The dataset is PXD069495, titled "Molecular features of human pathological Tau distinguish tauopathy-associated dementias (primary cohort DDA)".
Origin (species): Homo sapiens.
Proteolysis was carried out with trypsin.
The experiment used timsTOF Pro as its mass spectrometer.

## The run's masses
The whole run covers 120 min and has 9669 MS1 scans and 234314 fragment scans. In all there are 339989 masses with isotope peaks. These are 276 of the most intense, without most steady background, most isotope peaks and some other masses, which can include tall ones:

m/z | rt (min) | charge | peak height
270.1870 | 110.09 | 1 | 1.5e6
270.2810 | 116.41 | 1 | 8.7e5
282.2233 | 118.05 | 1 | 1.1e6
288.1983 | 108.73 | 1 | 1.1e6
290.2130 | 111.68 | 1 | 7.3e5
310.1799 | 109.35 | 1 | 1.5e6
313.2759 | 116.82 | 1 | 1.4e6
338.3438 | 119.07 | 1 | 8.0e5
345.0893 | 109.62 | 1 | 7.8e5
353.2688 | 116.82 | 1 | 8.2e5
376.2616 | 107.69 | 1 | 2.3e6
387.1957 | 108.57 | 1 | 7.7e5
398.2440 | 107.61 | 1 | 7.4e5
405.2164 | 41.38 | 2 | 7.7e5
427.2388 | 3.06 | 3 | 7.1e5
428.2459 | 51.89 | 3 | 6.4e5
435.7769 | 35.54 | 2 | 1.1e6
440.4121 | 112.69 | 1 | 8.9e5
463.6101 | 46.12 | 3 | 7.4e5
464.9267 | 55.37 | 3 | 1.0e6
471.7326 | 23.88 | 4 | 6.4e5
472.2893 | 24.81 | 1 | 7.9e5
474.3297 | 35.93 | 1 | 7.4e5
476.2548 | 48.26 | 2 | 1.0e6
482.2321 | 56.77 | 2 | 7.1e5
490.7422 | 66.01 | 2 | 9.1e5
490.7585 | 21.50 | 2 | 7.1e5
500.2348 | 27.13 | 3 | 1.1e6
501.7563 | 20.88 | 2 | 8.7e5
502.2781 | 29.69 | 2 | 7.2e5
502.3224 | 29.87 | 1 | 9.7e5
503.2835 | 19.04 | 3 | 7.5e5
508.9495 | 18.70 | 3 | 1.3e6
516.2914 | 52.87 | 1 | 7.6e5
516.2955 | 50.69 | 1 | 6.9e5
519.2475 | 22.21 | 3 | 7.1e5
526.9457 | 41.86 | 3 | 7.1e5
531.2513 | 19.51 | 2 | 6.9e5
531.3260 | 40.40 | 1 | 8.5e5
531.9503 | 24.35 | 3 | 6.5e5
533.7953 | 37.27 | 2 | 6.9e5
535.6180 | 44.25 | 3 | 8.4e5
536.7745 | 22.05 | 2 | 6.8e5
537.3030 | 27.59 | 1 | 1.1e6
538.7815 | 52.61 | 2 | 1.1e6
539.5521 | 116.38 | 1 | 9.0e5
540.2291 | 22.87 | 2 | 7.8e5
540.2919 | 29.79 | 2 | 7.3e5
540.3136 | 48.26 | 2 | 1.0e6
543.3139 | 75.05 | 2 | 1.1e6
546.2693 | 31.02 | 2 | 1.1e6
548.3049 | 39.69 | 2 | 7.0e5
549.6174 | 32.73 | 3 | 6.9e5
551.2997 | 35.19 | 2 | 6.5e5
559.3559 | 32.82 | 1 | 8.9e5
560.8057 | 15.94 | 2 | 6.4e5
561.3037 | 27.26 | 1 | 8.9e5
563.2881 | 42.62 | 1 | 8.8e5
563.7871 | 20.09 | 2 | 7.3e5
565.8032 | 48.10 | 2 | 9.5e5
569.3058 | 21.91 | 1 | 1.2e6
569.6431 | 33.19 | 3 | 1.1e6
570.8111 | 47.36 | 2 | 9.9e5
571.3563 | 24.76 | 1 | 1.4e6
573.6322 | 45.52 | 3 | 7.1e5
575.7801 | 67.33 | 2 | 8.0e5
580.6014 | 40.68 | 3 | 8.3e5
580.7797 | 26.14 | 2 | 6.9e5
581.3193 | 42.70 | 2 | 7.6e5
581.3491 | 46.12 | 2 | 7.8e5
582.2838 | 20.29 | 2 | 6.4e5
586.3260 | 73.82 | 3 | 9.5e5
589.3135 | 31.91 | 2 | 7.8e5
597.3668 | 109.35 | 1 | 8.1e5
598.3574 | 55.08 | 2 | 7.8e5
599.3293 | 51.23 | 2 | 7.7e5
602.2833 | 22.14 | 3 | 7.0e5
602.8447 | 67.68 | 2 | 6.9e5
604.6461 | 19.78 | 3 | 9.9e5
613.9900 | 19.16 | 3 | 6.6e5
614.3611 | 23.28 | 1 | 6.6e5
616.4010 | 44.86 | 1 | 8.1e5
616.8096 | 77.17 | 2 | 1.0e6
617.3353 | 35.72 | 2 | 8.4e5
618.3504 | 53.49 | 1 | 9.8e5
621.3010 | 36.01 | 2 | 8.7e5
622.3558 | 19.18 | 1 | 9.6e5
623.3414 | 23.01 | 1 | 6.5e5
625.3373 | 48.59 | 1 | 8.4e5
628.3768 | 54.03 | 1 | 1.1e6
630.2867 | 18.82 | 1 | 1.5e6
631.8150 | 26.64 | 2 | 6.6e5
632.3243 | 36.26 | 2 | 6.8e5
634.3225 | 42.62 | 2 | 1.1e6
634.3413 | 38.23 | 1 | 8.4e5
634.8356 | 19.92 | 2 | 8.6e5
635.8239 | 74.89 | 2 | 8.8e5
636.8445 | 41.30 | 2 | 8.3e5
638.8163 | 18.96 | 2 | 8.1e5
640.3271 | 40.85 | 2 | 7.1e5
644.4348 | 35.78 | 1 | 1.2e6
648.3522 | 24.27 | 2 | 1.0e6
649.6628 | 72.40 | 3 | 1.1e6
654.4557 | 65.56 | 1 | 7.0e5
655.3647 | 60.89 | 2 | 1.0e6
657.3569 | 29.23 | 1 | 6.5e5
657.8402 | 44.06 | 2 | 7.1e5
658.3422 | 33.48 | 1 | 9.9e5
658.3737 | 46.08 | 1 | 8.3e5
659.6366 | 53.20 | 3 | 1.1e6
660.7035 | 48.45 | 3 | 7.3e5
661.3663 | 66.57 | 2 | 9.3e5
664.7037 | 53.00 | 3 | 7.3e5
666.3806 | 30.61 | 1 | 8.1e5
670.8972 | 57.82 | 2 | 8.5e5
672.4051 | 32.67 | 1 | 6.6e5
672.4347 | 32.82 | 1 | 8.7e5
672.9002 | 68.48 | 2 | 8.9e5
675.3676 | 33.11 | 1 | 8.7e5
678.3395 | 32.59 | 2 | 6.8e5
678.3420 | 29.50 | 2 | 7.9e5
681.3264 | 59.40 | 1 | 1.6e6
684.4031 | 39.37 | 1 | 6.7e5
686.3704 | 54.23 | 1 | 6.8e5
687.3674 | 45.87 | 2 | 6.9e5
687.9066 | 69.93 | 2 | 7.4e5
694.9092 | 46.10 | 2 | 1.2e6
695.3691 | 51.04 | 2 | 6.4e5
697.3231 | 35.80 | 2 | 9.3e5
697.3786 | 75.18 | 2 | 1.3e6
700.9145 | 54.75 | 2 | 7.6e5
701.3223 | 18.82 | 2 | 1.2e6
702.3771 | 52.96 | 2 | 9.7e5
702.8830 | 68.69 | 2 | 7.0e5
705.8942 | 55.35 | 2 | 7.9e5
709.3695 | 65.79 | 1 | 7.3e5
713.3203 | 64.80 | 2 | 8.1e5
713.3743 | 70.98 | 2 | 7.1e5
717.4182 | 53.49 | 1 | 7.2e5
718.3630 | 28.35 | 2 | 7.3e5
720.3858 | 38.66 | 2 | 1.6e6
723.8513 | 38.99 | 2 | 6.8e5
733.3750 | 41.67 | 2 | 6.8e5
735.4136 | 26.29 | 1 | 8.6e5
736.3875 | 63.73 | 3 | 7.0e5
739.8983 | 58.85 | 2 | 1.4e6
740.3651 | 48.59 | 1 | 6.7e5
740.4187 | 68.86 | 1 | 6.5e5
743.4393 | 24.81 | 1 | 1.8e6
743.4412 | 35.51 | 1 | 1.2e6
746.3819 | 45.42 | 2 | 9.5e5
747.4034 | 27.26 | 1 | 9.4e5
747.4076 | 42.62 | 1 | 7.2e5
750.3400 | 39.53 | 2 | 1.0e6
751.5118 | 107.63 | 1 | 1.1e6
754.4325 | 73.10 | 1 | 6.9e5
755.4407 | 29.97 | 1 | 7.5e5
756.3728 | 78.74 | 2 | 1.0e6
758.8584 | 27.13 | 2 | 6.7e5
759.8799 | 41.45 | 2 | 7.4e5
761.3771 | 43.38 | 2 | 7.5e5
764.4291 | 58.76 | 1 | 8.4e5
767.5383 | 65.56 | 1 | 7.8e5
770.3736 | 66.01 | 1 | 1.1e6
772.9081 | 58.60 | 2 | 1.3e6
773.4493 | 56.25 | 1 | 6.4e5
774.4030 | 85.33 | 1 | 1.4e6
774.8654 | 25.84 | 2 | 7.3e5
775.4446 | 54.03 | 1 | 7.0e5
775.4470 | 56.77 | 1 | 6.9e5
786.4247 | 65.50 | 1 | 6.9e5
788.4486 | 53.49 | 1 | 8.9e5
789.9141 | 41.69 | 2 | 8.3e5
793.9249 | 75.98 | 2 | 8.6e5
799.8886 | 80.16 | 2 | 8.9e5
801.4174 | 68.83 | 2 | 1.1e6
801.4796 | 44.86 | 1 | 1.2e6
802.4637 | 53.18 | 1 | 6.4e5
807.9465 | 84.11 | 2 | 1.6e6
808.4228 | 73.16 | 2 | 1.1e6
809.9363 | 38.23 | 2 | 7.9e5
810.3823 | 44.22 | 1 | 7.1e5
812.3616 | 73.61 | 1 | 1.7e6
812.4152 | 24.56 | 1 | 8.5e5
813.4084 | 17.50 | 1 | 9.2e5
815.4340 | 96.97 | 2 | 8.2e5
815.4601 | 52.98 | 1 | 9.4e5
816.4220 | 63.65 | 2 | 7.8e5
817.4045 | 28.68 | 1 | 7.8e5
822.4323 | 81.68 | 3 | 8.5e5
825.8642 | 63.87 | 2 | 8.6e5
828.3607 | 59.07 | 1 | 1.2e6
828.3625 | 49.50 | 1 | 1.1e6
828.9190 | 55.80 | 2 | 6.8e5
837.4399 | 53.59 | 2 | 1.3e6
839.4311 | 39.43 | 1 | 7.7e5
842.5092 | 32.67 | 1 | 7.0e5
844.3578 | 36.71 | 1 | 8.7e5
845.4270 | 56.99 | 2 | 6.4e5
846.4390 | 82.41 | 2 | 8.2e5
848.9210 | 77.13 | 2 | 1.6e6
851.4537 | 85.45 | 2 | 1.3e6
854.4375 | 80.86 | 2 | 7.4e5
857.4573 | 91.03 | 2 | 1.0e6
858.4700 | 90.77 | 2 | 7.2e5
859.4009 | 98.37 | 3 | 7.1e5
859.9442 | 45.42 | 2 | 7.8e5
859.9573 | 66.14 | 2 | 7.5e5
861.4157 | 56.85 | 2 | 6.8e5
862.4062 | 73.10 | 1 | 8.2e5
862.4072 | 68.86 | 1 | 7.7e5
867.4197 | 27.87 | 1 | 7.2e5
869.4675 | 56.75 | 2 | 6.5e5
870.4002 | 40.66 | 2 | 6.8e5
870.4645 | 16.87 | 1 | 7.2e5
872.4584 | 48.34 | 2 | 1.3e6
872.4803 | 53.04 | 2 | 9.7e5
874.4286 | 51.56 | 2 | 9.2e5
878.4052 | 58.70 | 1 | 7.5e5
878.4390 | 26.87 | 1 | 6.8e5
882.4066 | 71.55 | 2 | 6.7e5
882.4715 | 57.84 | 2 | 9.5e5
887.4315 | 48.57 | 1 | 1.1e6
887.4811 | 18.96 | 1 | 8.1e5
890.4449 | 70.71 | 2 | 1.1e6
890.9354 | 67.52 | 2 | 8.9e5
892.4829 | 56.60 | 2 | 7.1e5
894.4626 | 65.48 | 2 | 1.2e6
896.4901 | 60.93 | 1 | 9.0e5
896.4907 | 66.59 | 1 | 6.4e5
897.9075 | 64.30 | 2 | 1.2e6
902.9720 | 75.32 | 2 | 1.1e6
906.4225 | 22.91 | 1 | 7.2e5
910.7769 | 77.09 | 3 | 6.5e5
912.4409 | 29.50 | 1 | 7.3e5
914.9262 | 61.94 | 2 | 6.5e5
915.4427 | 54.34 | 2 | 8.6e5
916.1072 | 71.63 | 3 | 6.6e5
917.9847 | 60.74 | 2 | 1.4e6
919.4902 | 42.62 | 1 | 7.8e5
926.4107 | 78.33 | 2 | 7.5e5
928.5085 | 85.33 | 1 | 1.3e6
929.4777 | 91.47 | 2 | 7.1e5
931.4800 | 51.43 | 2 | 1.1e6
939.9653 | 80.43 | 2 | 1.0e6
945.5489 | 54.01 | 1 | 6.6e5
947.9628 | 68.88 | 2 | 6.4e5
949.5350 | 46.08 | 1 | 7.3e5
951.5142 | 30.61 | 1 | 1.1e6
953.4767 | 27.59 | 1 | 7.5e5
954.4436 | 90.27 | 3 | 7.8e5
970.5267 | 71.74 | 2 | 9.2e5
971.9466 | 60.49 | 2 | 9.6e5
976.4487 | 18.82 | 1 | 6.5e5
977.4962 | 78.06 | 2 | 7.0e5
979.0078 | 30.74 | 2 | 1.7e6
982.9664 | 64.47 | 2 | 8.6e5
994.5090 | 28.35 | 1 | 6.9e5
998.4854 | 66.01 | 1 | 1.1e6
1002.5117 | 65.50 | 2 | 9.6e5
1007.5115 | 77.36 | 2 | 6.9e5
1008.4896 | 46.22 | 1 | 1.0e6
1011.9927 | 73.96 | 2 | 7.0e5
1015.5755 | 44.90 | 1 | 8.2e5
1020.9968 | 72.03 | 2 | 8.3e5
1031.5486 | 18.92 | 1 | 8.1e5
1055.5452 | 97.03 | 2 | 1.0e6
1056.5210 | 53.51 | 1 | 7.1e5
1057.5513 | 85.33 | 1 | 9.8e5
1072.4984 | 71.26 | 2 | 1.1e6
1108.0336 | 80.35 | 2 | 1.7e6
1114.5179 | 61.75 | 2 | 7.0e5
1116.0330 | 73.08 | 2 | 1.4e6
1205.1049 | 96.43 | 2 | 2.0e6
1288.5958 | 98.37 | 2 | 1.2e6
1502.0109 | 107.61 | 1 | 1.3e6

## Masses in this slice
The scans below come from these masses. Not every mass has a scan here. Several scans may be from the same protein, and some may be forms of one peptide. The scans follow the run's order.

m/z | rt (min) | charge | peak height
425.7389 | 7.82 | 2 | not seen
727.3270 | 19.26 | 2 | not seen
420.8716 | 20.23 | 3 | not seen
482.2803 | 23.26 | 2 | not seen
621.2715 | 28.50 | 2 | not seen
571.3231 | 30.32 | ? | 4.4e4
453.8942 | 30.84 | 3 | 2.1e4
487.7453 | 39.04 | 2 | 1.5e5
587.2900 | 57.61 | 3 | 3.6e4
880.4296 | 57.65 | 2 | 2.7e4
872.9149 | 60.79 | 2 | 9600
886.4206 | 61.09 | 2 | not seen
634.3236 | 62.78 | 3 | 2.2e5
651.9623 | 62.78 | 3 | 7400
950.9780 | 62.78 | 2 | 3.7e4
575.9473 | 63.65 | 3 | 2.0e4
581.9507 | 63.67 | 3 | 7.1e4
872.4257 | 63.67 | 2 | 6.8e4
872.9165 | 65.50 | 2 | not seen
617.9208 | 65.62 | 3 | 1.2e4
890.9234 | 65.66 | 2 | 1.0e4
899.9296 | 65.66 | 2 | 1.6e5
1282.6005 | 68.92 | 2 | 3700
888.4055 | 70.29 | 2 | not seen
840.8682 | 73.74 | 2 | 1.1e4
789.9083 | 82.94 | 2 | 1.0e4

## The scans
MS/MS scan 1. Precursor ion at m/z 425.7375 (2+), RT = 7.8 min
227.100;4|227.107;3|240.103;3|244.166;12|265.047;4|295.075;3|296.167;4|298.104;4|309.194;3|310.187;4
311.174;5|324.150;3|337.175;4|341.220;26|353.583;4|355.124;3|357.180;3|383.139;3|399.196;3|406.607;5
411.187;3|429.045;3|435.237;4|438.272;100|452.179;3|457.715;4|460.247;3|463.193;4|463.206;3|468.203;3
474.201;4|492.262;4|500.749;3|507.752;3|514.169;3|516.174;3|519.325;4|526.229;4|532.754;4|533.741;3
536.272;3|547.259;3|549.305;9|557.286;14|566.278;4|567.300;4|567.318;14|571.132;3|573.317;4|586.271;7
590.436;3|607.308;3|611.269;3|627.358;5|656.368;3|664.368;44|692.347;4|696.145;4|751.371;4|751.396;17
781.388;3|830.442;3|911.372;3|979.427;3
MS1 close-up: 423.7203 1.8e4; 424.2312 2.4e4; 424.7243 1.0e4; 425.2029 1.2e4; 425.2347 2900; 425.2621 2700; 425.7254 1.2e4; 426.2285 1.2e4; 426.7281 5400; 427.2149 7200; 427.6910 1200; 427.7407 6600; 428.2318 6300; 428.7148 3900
Assigned peaks:
y2	244.166
y3	341.220
y4	438.272
y5	567.318
y6	664.368
y7	751.396
b6	607.308
y5-H2O	549.305
int SPEP	411.187
Assignment: VSPEPPPK
ID confidence: 99%
Could also be: none

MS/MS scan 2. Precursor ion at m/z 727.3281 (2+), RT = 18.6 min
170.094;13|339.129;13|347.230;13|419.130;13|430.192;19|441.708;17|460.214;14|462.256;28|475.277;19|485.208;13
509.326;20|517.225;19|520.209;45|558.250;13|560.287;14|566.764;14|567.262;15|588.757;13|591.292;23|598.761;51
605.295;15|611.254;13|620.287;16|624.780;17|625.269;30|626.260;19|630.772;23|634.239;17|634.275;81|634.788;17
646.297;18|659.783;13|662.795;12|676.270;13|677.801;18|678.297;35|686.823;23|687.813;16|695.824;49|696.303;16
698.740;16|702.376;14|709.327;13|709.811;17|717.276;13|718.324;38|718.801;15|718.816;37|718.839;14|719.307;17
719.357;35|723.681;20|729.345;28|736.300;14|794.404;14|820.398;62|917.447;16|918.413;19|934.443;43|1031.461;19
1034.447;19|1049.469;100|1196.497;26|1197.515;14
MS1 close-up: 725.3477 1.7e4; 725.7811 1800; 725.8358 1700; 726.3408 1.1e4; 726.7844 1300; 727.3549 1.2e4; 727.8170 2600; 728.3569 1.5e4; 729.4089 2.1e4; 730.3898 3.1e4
Assigned peaks:
y3	347.230
y4	462.256
y5	591.292
y6	719.357
y7	820.398
y8	934.443
y9	1049.469
y10	1196.497
y10 2+	598.761
y11 2+	634.275
y12 2+	677.801
b5	520.209
b6	634.239
y9-H2O	1031.461
y11-H2O 2+	625.269
b7-H2O	717.276
precursor-H2O 2+	718.324
precursor-NH3 2+	718.816
Assignment: VSAM(ox)DNTQEN(deam)SLK
ID confidence: 98%
Could also be: none

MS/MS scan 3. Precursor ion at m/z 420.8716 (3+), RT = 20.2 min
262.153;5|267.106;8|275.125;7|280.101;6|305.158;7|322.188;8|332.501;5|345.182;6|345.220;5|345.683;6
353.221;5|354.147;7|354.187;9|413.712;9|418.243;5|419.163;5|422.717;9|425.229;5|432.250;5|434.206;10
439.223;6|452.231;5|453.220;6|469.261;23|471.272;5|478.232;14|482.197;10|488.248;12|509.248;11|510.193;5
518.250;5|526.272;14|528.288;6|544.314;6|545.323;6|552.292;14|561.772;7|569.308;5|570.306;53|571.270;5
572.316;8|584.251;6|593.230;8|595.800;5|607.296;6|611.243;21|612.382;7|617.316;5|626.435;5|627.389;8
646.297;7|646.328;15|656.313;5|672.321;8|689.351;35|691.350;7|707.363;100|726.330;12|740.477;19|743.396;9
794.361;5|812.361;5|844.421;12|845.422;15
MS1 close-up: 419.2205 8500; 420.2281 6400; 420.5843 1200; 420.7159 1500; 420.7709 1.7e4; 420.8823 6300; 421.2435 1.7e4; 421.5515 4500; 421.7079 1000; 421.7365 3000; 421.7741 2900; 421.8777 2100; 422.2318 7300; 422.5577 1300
Assigned peaks:
y2	322.188
y3	469.261
y4	570.306
y5	707.363
y5 2+	354.187
y6	844.421
y6 2+	422.717
y2-NH3	305.158
y3-NH3	452.231
y4-H2O	552.292
y5-H2O	689.351
y5-H2O 2+	345.182
y6-H2O 2+	413.712
y7-H2O 2+	478.232
int HH	275.125
Assignment: C(pam)IEHHTFFR
ID confidence: 99%
Could also be: none

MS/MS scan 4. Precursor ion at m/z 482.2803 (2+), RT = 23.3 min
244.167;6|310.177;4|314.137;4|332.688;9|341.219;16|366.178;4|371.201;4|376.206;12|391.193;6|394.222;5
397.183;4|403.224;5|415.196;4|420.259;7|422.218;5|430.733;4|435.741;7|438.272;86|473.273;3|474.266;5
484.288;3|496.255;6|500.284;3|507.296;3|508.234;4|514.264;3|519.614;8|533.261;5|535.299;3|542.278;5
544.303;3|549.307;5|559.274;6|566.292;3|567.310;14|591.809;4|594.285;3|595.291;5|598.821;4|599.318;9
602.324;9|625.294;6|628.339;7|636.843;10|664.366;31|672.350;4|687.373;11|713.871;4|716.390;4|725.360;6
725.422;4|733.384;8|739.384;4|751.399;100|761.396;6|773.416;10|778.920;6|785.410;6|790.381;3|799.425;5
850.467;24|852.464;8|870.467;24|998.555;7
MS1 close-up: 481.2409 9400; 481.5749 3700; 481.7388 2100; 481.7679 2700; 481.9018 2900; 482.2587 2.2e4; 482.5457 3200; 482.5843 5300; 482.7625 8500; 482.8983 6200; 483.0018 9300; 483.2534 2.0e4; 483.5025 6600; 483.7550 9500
Against scan 1, this peptide measures about 113.09 Da heavier. The peaks in common include that scan's y2, y3, y4, y5, y6 and y7.
Assigned peaks:
y2	244.167
y3	341.219
y4	438.272
y5	567.310
y6	664.366
y6 2+	332.688
y7	751.399
y7 2+	376.206
y8	850.467
y4-H2O	420.259
y5-H2O	549.307
y7-H2O	733.384
b8-H2O	799.425
precursor-H2O 2+	473.273
int SPE	314.137
Assignment: LVSPEPPPK
ID confidence: 99%
Could also be: none
Probable second peptide in the scan: LHDVELHQVAER [z=3] - b3 366.178, y4 474.266, b5 594.285, y5 602.324, y6 739.384

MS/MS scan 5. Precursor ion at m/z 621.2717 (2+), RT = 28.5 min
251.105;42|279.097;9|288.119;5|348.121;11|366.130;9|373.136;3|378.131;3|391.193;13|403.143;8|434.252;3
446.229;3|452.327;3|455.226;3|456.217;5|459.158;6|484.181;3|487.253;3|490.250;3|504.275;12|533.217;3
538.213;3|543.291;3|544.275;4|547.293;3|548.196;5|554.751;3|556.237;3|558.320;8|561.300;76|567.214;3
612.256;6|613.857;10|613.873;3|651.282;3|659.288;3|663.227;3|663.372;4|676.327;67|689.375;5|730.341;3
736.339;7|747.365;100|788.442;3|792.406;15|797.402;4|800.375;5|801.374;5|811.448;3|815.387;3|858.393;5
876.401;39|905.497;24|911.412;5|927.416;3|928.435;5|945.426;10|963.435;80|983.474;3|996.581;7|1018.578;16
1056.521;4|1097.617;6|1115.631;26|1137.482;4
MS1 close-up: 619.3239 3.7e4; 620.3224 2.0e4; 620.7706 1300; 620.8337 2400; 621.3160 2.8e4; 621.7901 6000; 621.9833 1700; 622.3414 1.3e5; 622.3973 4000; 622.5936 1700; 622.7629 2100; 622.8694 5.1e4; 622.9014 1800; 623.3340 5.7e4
Assigned peaks:
y3	391.193
y4	504.275
y5	561.300
y6	676.327
y7	747.365
y8	876.401
y9	963.435
b2	279.097
b3	366.130
y4-NH3	487.253
y5-H2O	543.291
y5-NH3	544.275
y7-NH3	730.341
y8-H2O	858.393
y9-H2O	945.426
y10-H2O 2+	554.751
b3-H2O	348.121
b5-H2O	548.196
b6-H2O	663.227
a2	251.105
precursor-H2O 2+	612.256
int SEA	288.119
int EADG	373.136
int SEAD	403.143
Assignment: DYSEADGLSER
ID confidence: 99%
Could also be: none

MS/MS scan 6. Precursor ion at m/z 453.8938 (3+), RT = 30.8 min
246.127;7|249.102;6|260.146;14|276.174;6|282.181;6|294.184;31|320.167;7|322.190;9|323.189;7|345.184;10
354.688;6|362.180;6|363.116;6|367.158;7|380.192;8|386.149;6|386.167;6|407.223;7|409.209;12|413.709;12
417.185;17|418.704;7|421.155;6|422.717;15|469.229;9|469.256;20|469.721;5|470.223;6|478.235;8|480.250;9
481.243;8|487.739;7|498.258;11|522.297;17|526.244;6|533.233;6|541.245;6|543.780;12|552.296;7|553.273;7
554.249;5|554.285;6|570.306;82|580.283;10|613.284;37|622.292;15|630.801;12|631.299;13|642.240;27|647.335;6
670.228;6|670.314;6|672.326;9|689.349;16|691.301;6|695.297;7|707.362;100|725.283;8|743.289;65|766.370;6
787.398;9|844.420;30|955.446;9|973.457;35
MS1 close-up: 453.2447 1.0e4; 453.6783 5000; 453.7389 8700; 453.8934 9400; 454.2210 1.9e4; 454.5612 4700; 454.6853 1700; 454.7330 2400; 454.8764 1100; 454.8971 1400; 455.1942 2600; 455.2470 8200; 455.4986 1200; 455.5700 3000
Against scan 3, this peptide measures about 99.07 Da heavier. The peaks in common include scan 3's y2, y3, y4, y5, y6 and y6 2+.
Assigned peaks:
y2	322.190
y3	469.256
y4	570.306
y5	707.362
y6	844.420
y6 2+	422.717
y7	973.457
y8 2+	543.780
y9 2+	630.801
y4-H2O	552.296
y4-NH3	553.273
y5-H2O	689.349
y5-H2O 2+	345.184
y6-H2O 2+	413.709
y7-H2O	955.446
y7-H2O 2+	478.235
y9-NH3 2+	622.292
a2	246.127
int IEH-H2O	362.180
int IEH	380.192
y9 2+ isotope	631.299
Assignment: VC(pam)IEHHTFFR
ID confidence: 99%
Could also be: none

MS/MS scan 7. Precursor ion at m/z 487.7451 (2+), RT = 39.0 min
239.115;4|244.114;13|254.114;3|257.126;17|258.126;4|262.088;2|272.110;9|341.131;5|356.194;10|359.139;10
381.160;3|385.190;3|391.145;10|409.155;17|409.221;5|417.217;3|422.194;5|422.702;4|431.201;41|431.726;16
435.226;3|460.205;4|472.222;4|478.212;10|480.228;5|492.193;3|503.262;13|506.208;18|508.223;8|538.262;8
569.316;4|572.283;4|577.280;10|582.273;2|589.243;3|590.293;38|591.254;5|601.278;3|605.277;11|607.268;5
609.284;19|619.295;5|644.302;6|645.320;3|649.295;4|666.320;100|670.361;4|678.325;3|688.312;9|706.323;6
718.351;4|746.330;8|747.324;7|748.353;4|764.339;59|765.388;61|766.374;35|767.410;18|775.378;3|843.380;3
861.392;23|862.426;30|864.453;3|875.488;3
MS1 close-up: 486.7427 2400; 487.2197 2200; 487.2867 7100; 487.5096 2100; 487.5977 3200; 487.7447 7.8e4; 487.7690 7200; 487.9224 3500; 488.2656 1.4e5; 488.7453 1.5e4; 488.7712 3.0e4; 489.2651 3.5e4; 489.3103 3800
Assigned peaks:
y2	257.126
y3	356.194
y4	503.262
y5	590.293
y6	764.339
y7	861.392
y7 2+	431.201
b3	385.190
b4	472.222
b5	619.295
b6	718.351
y2-H2O	239.115
y5-H2O	572.283
y6-H2O	746.330
y7-H2O	843.380
y7-H2O 2+	422.194
b5-H2O	601.278
int PC(pam)S	359.139
int C(pam)SF-H2O	391.145
int C(pam)SF	409.155
int SFVT	435.226
int PC(pam)SF	506.208
int C(pam)SFV	508.223
int PC(pam)SFV	605.277
int PC(pam)SFVT	706.323
Assignment: LPC(pam)SFVTH
ID confidence: 99%
Could also be: none

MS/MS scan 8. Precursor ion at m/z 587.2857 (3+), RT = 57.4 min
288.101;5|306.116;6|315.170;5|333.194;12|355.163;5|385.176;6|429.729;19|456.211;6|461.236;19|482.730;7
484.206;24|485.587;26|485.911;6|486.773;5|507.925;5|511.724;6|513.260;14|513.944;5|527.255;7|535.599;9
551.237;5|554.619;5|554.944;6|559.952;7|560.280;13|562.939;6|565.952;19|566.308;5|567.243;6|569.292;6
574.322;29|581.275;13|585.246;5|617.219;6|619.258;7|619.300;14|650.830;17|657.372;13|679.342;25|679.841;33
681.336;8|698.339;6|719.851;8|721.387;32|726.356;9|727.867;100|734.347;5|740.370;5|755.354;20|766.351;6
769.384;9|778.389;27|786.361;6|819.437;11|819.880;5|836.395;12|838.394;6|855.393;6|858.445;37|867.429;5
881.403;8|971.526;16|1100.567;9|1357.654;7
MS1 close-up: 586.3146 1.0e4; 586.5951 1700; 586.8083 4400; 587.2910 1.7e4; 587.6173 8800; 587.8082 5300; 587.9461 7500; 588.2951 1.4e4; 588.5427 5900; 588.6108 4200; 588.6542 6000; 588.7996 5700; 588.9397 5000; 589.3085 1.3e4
Assigned peaks:
y4	461.236
y5	574.322
y6	721.387
y7	858.445
y7 2+	429.729
y8	971.526
y9	1100.567
y11 2+	650.830
y12	1357.654
y12 2+	679.342
y13 2+	727.867
y14 2+	778.389
b3	306.116
y3-NH3	315.170
y14-H2O 2+	769.384
b3-H2O	288.101
b9-CH4SO	838.394
precursor-CH4SO 3+	565.952
precursor-H2O 3+	581.275
int PGEA	355.163
int PGEAE	484.206
y12 2+ isotope	679.841
Assignment: GM(ox)TPGEAEIHFLENAK
ID confidence: 99%
Could also be: none

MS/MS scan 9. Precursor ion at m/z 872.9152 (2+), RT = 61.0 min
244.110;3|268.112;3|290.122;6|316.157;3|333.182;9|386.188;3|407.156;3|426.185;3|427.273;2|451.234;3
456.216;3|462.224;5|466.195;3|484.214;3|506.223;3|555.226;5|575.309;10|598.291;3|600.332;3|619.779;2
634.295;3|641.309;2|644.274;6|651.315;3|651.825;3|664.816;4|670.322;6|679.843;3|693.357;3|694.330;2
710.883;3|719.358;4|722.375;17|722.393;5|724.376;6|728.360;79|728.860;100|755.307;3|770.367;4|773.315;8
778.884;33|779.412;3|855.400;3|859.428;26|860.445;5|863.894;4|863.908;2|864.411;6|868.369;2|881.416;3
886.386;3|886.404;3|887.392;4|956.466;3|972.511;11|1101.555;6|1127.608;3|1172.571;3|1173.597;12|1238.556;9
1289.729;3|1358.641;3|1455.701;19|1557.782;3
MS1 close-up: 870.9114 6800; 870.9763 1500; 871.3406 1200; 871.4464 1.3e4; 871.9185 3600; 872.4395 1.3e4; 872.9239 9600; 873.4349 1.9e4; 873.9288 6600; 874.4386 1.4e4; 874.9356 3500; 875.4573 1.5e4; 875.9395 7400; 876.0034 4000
Assigned peaks:
y3	333.182
y4	462.224
y5	575.309
y6	722.375
y7	859.428
y8	972.511
y9	1101.555
y10	1172.571
y11 2+	651.315
y12	1358.641
y12 2+	679.843
y13	1455.701
y13 2+	728.360
y14 2+	778.884
b3	290.122
b7	644.274
b8	773.315
b9	886.404
y13-H2O 2+	719.358
y14-NH3 2+	770.367
b5-H2O	426.185
b6-H2O	555.226
b8-H2O	755.307
precursor-H2O 2+	863.908
precursor-NH3 2+	864.411
int AEIH	451.234
y13 2+ isotope	728.860
Assignment: GMTPGEAEIHFLEN(deam)AK
ID confidence: 95%
Could also be: none

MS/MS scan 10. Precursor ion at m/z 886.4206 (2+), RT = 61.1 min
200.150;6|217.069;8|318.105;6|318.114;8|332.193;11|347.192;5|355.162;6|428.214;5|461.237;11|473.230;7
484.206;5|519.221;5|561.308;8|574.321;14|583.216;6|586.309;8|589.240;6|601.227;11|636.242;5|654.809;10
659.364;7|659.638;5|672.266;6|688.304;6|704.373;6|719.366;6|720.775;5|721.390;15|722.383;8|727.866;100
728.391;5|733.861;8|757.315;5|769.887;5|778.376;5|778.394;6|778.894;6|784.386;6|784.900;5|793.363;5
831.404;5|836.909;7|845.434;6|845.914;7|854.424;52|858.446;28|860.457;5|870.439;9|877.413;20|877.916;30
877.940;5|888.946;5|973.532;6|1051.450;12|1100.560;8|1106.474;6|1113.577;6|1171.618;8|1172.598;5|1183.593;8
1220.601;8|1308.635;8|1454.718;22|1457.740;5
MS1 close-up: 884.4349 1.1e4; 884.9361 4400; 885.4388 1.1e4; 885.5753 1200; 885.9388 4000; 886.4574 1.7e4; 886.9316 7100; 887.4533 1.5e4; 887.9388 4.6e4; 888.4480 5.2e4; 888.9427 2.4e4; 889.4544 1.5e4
Relative to scan 8, the neutral mass is about 11.99 Da heavier. Shared peaks include scan 8's y4, y5, y6, y7, y9, y13 2+ and y14 2+. Shifted by that mass: that scan's b3 to 318.114.
Assigned peaks:
y3	332.193
y4	461.237
y5	574.321
y6	721.390
y7	858.446
y9	1100.560
y10	1171.618
y10 2+	586.309
y13	1454.718
y13 2+	727.866
y14 2+	778.394
b3	318.114
b6	601.227
b7	672.266
b10	1051.450
y14-NH3 2+	769.887
b6-H2O	583.216
precursor-H2O 2+	877.413
precursor-NH3 2+	877.916
int PGEA	355.162
int LENA	428.214
int PGEAE	484.206
y14 2+ isotope	778.894
Assignment: (fo)-GMTPGEAEIHFLENAK
ID confidence: 85%
Could also be: none

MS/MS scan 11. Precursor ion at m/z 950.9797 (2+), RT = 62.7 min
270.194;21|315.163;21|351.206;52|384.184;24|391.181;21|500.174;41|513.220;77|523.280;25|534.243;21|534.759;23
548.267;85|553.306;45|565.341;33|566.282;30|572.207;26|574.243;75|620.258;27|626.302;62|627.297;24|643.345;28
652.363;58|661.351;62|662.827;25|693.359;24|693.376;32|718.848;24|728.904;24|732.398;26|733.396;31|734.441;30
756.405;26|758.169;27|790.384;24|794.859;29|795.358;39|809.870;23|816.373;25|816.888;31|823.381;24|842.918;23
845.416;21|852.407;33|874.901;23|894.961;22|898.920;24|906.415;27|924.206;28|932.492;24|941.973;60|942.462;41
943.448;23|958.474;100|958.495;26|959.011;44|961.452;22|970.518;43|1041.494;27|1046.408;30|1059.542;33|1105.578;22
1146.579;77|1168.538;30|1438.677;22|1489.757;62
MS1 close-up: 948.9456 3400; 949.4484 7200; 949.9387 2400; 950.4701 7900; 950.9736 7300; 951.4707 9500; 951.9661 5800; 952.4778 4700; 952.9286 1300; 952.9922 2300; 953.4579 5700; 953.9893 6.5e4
Assigned peaks:
y3	351.206
y5	565.341
y6	652.363
y14 2+	816.373
b2	270.194
b5	553.306
b7	845.416
y10-NH3	1168.538
precursor-H2O 2+	941.973
precursor-NH3 2+	942.462
Assignment: IRPGEYEQFESTIGFK
ID confidence: 90%
Could also be: none

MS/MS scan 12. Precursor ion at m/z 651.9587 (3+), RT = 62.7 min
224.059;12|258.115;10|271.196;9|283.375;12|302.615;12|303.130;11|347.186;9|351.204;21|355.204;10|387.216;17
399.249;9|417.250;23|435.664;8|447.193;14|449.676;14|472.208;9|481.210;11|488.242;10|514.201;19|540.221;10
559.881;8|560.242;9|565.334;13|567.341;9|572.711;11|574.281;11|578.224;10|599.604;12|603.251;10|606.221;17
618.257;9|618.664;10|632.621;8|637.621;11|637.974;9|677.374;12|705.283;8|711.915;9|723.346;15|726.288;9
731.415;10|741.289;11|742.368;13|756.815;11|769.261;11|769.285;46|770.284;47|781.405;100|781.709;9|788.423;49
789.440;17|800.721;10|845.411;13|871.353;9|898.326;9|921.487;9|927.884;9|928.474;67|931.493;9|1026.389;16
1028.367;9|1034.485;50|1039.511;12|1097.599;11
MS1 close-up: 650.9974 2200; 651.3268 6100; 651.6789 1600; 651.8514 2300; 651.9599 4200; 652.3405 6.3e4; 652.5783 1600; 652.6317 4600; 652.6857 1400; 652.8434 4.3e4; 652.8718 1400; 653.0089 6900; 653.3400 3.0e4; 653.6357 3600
Assigned peaks:
y3	351.204
y5	565.334
y7	781.405
y8	928.474
b5	606.221
b6	769.285
b7	898.326
b8	1026.389
y9-NH3	1039.511
b9-H2O 2+	578.224
a6	741.289
Assignment: IRPGEYEQFESTIGFK and an iron(III) ion in place of three protons (+52.911 Da), position not fixed by the fragments
ID confidence: 40%
Could also be: none

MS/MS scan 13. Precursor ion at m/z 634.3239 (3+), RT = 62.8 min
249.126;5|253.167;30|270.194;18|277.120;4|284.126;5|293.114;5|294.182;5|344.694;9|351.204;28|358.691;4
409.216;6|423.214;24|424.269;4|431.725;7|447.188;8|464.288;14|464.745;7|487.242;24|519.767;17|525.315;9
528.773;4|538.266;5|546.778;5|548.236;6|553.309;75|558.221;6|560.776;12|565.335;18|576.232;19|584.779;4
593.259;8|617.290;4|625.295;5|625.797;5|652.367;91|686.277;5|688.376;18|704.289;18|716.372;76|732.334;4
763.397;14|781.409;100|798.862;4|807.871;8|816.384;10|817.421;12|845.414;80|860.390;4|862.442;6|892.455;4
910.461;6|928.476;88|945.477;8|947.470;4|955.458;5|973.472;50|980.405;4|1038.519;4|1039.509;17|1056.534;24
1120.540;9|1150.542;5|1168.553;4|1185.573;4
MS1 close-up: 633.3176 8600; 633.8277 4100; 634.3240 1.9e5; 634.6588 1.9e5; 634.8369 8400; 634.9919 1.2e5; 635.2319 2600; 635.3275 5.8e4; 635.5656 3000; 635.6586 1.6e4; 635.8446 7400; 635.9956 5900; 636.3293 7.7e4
Same neutral mass as scan 11, at another charge and at about the same time. Recurring here: that scan's b2, b5, b7, y3, y5, y6 and y14 2+.
Assigned peaks:
y2	294.182
y3	351.204
y4	464.288
y5	565.335
y6	652.367
y7	781.409
y8	928.476
y8 2+	464.745
y9	1056.534
y9 2+	528.773
y10	1185.573
y14 2+	816.384
b2	270.194
b4	424.269
b5	553.309
b6	716.372
b6 2+	358.691
b7	845.414
b7 2+	423.214
b8	973.472
b8 2+	487.242
b9	1120.540
b9 2+	560.776
b10 2+	625.295
y7-H2O	763.397
y8-H2O	910.461
y9-H2O	1038.519
y9-NH3	1039.509
y9-H2O 2+	519.767
y10-NH3	1168.553
y10-NH3 2+	584.779
y14-NH3 2+	807.871
b2-NH3	253.167
b8-H2O	955.458
a5	525.315
a6	688.376
a7	817.421
a8	945.477
int FE-CO	249.126
int FE	277.120
int PGE	284.126
int EY	293.114
int PGEY	447.188
int PGEYE	576.232
int PGEYEQ	704.289
b10 2+ isotope	625.797
Assignment: IRPGEYEQFESTIGFK
ID confidence: 99%
Could also be: none

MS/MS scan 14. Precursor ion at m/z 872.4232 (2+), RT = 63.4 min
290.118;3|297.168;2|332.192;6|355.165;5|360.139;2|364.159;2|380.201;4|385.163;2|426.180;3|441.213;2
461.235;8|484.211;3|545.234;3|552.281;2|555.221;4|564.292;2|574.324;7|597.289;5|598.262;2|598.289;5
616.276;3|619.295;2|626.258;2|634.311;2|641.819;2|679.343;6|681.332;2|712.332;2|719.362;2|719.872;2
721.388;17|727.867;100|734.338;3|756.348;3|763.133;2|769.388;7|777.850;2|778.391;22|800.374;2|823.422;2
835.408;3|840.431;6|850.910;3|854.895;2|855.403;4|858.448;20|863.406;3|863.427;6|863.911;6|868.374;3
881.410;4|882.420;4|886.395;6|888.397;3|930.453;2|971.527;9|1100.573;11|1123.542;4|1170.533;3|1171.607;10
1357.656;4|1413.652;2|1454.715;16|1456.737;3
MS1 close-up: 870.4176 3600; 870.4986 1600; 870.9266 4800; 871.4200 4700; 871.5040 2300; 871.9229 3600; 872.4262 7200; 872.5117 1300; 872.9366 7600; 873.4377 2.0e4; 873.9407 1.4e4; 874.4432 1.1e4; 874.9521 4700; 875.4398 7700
Against scan 9, the neutral mass is about 0.98 Da lighter. The peaks in common include scan 9's b3 and b9. Shifted by that mass: scan 9's y3 to 332.192, y4 to 461.235, y5 to 574.324, y6 to 721.388, y7 to 858.448.
Assigned peaks:
y3	332.192
y4	461.235
y5	574.324
y6	721.388
y7	858.448
y8	971.527
y9	1100.573
y10	1171.607
y12	1357.656
y12 2+	679.343
y13	1454.715
y13 2+	727.867
y14 2+	778.391
b3	290.118
b9	886.395
b11	1170.533
y7-H2O	840.431
y11-H2O 2+	641.819
y13-NH3 2+	719.362
y14-H2O 2+	769.388
y15-NH3 2+	835.408
b5-H2O	426.180
b6-H2O	555.221
b7-H2O	626.258
b9-H2O	868.374
precursor-H2O 2+	863.427
precursor-NH3 2+	863.911
int PGEAEI	597.289
Assignment: GMTPGEAEIHFLENAK
ID confidence: 99%
Could also be: none

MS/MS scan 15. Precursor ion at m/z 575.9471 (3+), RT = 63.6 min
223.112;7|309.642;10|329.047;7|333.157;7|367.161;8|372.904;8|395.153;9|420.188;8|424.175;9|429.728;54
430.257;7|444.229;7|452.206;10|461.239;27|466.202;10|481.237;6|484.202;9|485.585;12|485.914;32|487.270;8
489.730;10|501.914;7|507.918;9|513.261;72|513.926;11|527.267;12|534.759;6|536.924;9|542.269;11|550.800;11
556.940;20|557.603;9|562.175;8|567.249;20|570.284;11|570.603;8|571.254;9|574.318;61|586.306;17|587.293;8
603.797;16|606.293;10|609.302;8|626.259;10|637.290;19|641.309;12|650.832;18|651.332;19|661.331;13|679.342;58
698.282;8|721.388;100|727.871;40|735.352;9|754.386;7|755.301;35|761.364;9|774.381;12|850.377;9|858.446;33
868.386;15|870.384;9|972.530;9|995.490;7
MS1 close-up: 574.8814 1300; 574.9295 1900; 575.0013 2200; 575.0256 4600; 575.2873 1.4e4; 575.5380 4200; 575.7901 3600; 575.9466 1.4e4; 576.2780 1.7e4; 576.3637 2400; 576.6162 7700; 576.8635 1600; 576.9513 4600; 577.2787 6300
Compared with scan 14, the neutral mass is about 18.01 Da lighter. Shared peaks include that scan's y4, y5, y6, y7, y12 2+ and y13 2+. Moved by the same mass: that scan's b9 to 868.386.
Assigned peaks:
y4	461.239
y5	574.318
y6	721.388
y7	858.446
y7 2+	429.728
y9 2+	550.800
y10 2+	586.306
y11 2+	650.832
y12 2+	679.342
y13 2+	727.871
y14 3+	513.261
y15 3+	556.940
b7	626.259
b8	755.301
b9	868.386
y9-NH3 2+	542.269
b9-H2O	850.377
int T(-h2o)PGE	367.161
int PGEAE	484.202
y11 2+ isotope	651.332
Assignment: GMT(-h2o)PGEAEIHFLENAK
ID confidence: 85%
Could also be: none

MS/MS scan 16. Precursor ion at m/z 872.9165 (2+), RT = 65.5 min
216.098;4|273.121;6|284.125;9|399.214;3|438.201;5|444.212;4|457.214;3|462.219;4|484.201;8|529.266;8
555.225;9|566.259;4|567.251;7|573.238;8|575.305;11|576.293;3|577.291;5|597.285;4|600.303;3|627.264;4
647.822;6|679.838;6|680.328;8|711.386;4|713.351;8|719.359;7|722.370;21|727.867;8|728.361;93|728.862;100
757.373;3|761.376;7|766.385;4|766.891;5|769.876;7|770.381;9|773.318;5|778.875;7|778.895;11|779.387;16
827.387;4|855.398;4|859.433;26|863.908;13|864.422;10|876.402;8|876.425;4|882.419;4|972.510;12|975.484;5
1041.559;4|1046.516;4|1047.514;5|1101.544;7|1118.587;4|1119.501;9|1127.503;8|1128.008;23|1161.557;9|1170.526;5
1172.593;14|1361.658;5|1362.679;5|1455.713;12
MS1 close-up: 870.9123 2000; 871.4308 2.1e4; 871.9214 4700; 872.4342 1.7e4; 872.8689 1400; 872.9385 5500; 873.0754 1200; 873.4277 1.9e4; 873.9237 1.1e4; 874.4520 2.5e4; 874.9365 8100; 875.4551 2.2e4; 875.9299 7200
The same precursor as scan 9, but 5 min later. The peaks in common include scan 9's y7, y8, y9, y10, y12 2+, y13, y13 2+ and y14 2+.
Assigned peaks:
y4	462.219
y5	575.305
y6	722.370
y7	859.433
y8	972.510
y9	1101.544
y10	1172.593
y12 2+	679.838
y13	1455.713
y13 2+	728.361
y14 2+	778.875
b6	573.238
b8	773.318
b11	1170.526
y4-H2O	444.212
y13-H2O 2+	719.359
y14-H2O 2+	769.876
y14-NH3 2+	770.381
b6-H2O	555.225
precursor-H2O 2+	863.908
int PGE	284.125
int PGEAE	484.201
int PGEAEI	597.285
y13 2+ isotope	728.862
Assignment: GMTPGEAEIHFLEN(deam)AK
ID confidence: 80%
Could also be: none

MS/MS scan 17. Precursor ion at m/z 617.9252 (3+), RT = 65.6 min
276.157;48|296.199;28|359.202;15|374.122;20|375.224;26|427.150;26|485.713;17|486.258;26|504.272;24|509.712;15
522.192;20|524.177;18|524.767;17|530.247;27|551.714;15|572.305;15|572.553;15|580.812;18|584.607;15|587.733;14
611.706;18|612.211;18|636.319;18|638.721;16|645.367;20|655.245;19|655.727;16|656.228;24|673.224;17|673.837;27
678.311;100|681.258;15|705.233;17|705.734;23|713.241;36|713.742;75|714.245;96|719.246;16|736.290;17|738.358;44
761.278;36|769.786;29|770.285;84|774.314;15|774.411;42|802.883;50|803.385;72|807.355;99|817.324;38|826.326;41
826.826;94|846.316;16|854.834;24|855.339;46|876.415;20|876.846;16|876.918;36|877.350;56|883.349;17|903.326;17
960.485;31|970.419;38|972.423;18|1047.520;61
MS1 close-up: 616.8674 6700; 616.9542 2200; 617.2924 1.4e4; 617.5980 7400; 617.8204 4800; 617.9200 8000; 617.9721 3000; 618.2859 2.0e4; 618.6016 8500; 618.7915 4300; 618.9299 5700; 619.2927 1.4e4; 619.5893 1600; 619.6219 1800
Assigned peaks:
y2	276.157
y3	375.224
y4	504.272
y5	678.311
y6	807.355
y7	970.419
y7 2+	485.713
y10 2+	655.727
y11 2+	713.241
y12 2+	769.786
y13 2+	826.326
y14 2+	876.846
y4-H2O	486.258
y12-NH3 2+	761.278
y13-H2O 2+	817.324
b3-H2O	296.199
y10 2+ isotope	656.228
Assignment: VTLLDASEYEC(pam)EVEK, carrying an iron(III) ion in place of three protons (+52.911 Da) at an undetermined site
ID confidence: 90%
Could also be: none

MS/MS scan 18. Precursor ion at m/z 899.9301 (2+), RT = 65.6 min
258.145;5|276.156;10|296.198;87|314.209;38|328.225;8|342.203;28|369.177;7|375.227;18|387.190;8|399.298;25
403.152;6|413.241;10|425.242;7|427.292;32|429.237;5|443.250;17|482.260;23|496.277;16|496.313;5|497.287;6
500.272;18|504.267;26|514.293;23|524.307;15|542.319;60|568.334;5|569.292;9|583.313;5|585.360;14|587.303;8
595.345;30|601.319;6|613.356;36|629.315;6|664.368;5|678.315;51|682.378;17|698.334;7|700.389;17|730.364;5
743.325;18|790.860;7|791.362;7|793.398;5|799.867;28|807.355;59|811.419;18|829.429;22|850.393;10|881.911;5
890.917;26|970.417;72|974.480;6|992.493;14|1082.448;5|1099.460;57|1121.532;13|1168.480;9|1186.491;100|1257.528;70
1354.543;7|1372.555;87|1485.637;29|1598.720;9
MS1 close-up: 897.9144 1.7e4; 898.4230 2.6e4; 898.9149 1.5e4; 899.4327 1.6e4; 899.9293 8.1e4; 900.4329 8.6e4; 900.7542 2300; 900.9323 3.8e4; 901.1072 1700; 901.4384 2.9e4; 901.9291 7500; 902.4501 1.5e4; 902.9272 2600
Relative to scan 17, the neutral mass is about 52.91 Da lighter. Recurring here: that scan's y2, y3, y4, y5, y6 and y7. Moved by the same mass, divided by the ion's charge: scan 17's y12 2+ to 743.325, y13 2+ to 799.867, y14 2+ to 850.393.
Assigned peaks:
y2	276.156
y3	375.227
y4	504.267
y5	678.315
y6	807.355
y7	970.417
y8	1099.460
y9	1186.491
y10	1257.528
y11	1372.555
y12	1485.637
y12 2+	743.325
y13	1598.720
y13 2+	799.867
y14 2+	850.393
b3	314.209
b4	427.292
b5	542.319
b6	613.356
b7	700.389
b8	829.429
b9	992.493
b10	1121.532
y2-H2O	258.145
y8-NH3	1082.448
y9-H2O	1168.480
y11-H2O	1354.543
y13-H2O 2+	790.860
y13-NH3 2+	791.362
b3-H2O	296.198
b5-H2O	524.307
b6-H2O	595.345
b7-H2O	682.378
b8-H2O	811.419
b9-H2O	974.480
a4	399.298
a6	585.360
precursor-H2O 2+	890.917
int TLL	328.225
int LLD	342.203
int LDAS	387.190
int LLDA	413.241
int TLLD	443.250
Assignment: VTLLDASEYEC(pam)EVEK
ID confidence: 99%
Could also be: none

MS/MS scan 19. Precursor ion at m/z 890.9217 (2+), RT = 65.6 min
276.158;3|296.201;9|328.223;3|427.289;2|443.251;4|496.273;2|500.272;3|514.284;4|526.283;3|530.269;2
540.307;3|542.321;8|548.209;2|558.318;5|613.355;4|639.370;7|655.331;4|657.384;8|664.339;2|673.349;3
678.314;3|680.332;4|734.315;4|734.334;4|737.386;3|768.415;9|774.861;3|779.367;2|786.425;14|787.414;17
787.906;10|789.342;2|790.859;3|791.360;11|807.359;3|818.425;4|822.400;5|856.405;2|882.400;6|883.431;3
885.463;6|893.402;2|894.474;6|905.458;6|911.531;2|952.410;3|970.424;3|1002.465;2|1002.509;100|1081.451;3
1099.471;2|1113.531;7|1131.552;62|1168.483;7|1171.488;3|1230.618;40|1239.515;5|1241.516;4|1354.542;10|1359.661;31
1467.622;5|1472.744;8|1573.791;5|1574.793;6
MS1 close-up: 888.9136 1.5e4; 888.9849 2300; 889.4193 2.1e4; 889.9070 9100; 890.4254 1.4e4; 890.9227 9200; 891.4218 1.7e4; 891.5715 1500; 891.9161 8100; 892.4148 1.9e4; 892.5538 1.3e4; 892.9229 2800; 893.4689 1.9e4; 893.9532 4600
Assigned peaks: -
Assignment: unidentified

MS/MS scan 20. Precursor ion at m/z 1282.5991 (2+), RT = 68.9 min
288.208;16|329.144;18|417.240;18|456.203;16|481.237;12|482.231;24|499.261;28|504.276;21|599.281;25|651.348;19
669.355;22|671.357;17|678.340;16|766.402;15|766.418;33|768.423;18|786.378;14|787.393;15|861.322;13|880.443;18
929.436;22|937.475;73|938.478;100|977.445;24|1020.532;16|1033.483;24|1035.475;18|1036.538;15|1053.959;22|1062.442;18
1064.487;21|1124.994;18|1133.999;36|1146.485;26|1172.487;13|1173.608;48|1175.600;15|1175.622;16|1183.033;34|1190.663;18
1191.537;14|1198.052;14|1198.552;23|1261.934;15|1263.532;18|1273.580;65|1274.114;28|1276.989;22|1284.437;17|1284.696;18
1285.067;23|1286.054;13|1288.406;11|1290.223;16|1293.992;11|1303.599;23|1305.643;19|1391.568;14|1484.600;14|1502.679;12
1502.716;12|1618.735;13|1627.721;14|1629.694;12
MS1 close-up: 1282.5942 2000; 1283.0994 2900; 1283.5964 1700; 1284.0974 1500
Assigned peaks:
y2	288.208
y3	417.240
y4	504.276
y6	766.402
y7	880.443
y8	937.475
y9	1036.538
y10	1173.608
y13	1502.716
y18 2+	1033.483
b5	499.261
b7	669.355
b15	1627.721
y20-NH3 2+	1124.994
b5-H2O	481.237
b5-NH3	482.231
b7-H2O	651.348
b9-H2O	929.436
precursor-H2O 2+	1273.580
int QAE	329.144
Assignment: AVQAELGDYDAEEHVGNYVSELR
ID confidence: 99%
Could also be: none

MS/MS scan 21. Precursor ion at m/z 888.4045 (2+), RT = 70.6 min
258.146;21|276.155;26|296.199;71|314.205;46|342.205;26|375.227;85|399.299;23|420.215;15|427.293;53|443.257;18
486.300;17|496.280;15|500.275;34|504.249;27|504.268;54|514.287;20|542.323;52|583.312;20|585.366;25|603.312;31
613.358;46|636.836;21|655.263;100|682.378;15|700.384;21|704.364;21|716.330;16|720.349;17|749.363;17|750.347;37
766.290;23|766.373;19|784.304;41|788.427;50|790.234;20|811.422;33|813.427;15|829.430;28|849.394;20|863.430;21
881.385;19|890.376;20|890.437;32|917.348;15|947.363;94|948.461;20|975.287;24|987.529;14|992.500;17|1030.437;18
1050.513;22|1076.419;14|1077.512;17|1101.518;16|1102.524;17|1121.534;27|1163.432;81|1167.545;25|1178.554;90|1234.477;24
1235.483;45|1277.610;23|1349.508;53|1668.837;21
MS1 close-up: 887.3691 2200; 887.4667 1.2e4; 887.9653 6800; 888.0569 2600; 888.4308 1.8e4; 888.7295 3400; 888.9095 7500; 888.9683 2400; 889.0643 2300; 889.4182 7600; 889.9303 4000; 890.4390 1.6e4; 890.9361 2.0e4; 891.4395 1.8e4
Against scan 18, this peptide measures about 23.05 Da lighter. Recurring here: scan 18's b6, b7, b8, b9, b10, y2, y3 and y4. Moved by the same mass: scan 18's y5 to 655.263, y6 to 784.304, y7 to 947.363, y8 to 1076.419, y9 to 1163.432.
Assigned peaks:
y2	276.155
y3	375.227
y4	504.268
y5	655.263
y6	784.304
y7	947.363
y8	1076.419
y9	1163.432
y10	1234.477
y11	1349.508
b3	314.205
b4	427.293
b5	542.323
b6	613.358
b7	700.384
b8	829.430
b9	992.500
b10	1121.534
y2-H2O	258.146
y6-H2O	766.290
b3-H2O	296.199
b7-H2O	682.378
b8-H2O	811.422
a4	399.299
a6	585.366
int LLD	342.205
Assignment: VTLLDASEYEC(triox)EVEK
ID confidence: 90%
Could also be: none

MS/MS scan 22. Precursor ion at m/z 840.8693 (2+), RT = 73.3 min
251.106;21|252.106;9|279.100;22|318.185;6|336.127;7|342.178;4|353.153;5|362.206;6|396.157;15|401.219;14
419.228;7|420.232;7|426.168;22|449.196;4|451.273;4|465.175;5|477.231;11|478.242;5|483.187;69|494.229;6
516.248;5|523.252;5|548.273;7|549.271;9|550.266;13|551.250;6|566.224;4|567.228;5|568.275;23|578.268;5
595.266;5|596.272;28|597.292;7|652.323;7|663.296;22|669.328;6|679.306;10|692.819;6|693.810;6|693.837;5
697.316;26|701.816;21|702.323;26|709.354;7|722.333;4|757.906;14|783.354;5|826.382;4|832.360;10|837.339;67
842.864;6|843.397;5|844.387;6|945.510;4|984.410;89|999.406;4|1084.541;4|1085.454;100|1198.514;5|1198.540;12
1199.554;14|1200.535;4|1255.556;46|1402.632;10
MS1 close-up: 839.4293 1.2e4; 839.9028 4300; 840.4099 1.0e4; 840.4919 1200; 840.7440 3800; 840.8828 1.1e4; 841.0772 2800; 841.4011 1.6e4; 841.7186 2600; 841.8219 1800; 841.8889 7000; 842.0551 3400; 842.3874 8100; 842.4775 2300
Assigned peaks:
y3	362.206
y4	477.231
y5	548.273
y6	663.296
y7	837.339
y8	984.410
y9	1085.454
y10	1198.540
y11	1255.556
y12	1402.632
y12 2+	701.816
y13 2+	783.354
b2	279.100
b3	426.168
b4	483.187
b5	596.272
b6	697.316
b7	844.387
y12-H2O 2+	692.819
b4-H2O	465.175
b5-H2O	578.268
b6-H2O	679.306
b7-H2O	826.382
a2	251.106
a5	568.275
a6	669.328
precursor-NH3 2+	832.360
int FGLT	419.228
y12 2+ isotope	702.323
y10 isotope	1199.554
Assignment: DYFGLTFC(pam)DADSQK
ID confidence: 99%
Could also be: none

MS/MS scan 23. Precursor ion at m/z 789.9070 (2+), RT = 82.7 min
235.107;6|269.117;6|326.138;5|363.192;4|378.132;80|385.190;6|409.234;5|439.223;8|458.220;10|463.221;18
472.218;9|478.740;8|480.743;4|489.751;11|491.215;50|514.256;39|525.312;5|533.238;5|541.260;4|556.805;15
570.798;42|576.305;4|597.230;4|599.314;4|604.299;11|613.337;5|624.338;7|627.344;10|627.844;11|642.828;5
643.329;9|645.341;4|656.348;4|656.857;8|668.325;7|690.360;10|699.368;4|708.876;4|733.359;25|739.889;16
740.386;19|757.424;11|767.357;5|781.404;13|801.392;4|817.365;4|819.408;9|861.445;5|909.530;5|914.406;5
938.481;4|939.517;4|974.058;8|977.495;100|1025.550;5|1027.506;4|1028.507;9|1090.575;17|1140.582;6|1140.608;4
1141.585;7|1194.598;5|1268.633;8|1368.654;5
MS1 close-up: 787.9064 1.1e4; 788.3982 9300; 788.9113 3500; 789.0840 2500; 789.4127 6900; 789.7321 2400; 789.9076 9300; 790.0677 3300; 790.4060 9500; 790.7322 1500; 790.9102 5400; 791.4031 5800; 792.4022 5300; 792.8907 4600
Relative to scan 7, the neutral mass is about 604.32 Da heavier. Recurring here: scan 7's b3 and b4. Shifted by that mass, divided by the ion's charge: that scan's y2 to 861.445 (y8 here), y5 to 1194.598 (y11 here), y6 to 1368.654 (y12 here), y7 2+ to 733.359 (y13 2+ here).
Assigned peaks:
y2	269.117
y3	326.138
y4	439.223
y8	861.445
y11	1194.598
y12	1368.654
y13 2+	733.359
b3	385.190
b4	472.218
b7	819.408
b8 2+	478.740
b9	1027.506
b9 2+	514.256
b10	1140.582
b10 2+	570.798
b11 2+	627.344
b13 2+	699.368
b7-H2O	801.392
b13-H2O 2+	690.360
precursor-NH3 2+	781.404
b11 2+ isotope	627.844
b10 isotope	1141.585
Assignment: LPC(pam)SFVTHALLGSY
ID confidence: 99%
Could also be: none

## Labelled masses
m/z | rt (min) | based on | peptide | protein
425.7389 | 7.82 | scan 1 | VSPEPPPK | EPB41L1
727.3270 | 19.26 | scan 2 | VSAM(ox)DNTQEN(deam)SLK | a variant or close relative of EPB41L1
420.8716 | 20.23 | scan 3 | C(pam)IEHHTFFR | EPB41L1
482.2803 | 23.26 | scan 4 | LVSPEPPPK | EPB41L1
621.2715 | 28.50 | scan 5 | DYSEADGLSER | EPB41L1
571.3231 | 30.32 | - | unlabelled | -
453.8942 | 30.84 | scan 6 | VC(pam)IEHHTFFR | EPB41L1
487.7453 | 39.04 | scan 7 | LPC(pam)SFVTH | EPB41L1 (or a close relative)
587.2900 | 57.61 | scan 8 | GM(ox)TPGEAEIHFLENAK | EPB41L1
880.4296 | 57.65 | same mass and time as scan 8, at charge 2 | GM(ox)TPGEAEIHFLENAK | EPB41L1
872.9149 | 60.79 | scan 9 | GMTPGEAEIHFLEN(deam)AK | EPB41L1
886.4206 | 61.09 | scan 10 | (fo)-GMTPGEAEIHFLENAK | EPB41L1
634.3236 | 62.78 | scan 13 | IRPGEYEQFESTIGFK | EPB41L1
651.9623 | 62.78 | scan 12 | IRPGEYEQFESTIGFK and an iron(III) ion in place of three protons (+52.911 Da), position not fixed by the fragments (only a guess) | EPB41L1, if the peptide is right
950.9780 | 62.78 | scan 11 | IRPGEYEQFESTIGFK | EPB41L1
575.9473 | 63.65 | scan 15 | GMT(-h2o)PGEAEIHFLENAK | EPB41L1
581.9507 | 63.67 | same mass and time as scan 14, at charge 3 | GMTPGEAEIHFLENAK | EPB41L1
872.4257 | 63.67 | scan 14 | GMTPGEAEIHFLENAK | EPB41L1
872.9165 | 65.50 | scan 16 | GMTPGEAEIHFLEN(deam)AK (uncertain) | EPB41L1, if the peptide is right
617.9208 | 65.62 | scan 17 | VTLLDASEYEC(pam)EVEK plus an iron(III) ion in place of three protons (+52.911 Da), site not determined | EPB41L1
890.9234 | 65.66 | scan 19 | unlabelled | -
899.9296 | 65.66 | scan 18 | VTLLDASEYEC(pam)EVEK | EPB41L1
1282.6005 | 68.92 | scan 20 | AVQAELGDYDAEEHVGNYVSELR | EPB41L1
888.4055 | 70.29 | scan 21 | VTLLDASEYEC(triox)EVEK | EPB41L1
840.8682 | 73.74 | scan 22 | DYFGLTFC(pam)DADSQK | EPB41L1
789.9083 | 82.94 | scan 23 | LPC(pam)SFVTHALLGSY | EPB41L1 (or a close relative)

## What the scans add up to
- Scans 1, 2, 3, 4, 5, 6, 7, 8, 9, 10, 11, 13, 14, 15, 17, 18, 20, 21, 22 and 23: 13 peptides of Band 4.1-like protein 1 (EPB41L1, Q9H4G0) or of its close relatives. Scans 12 and 16 may belong here too.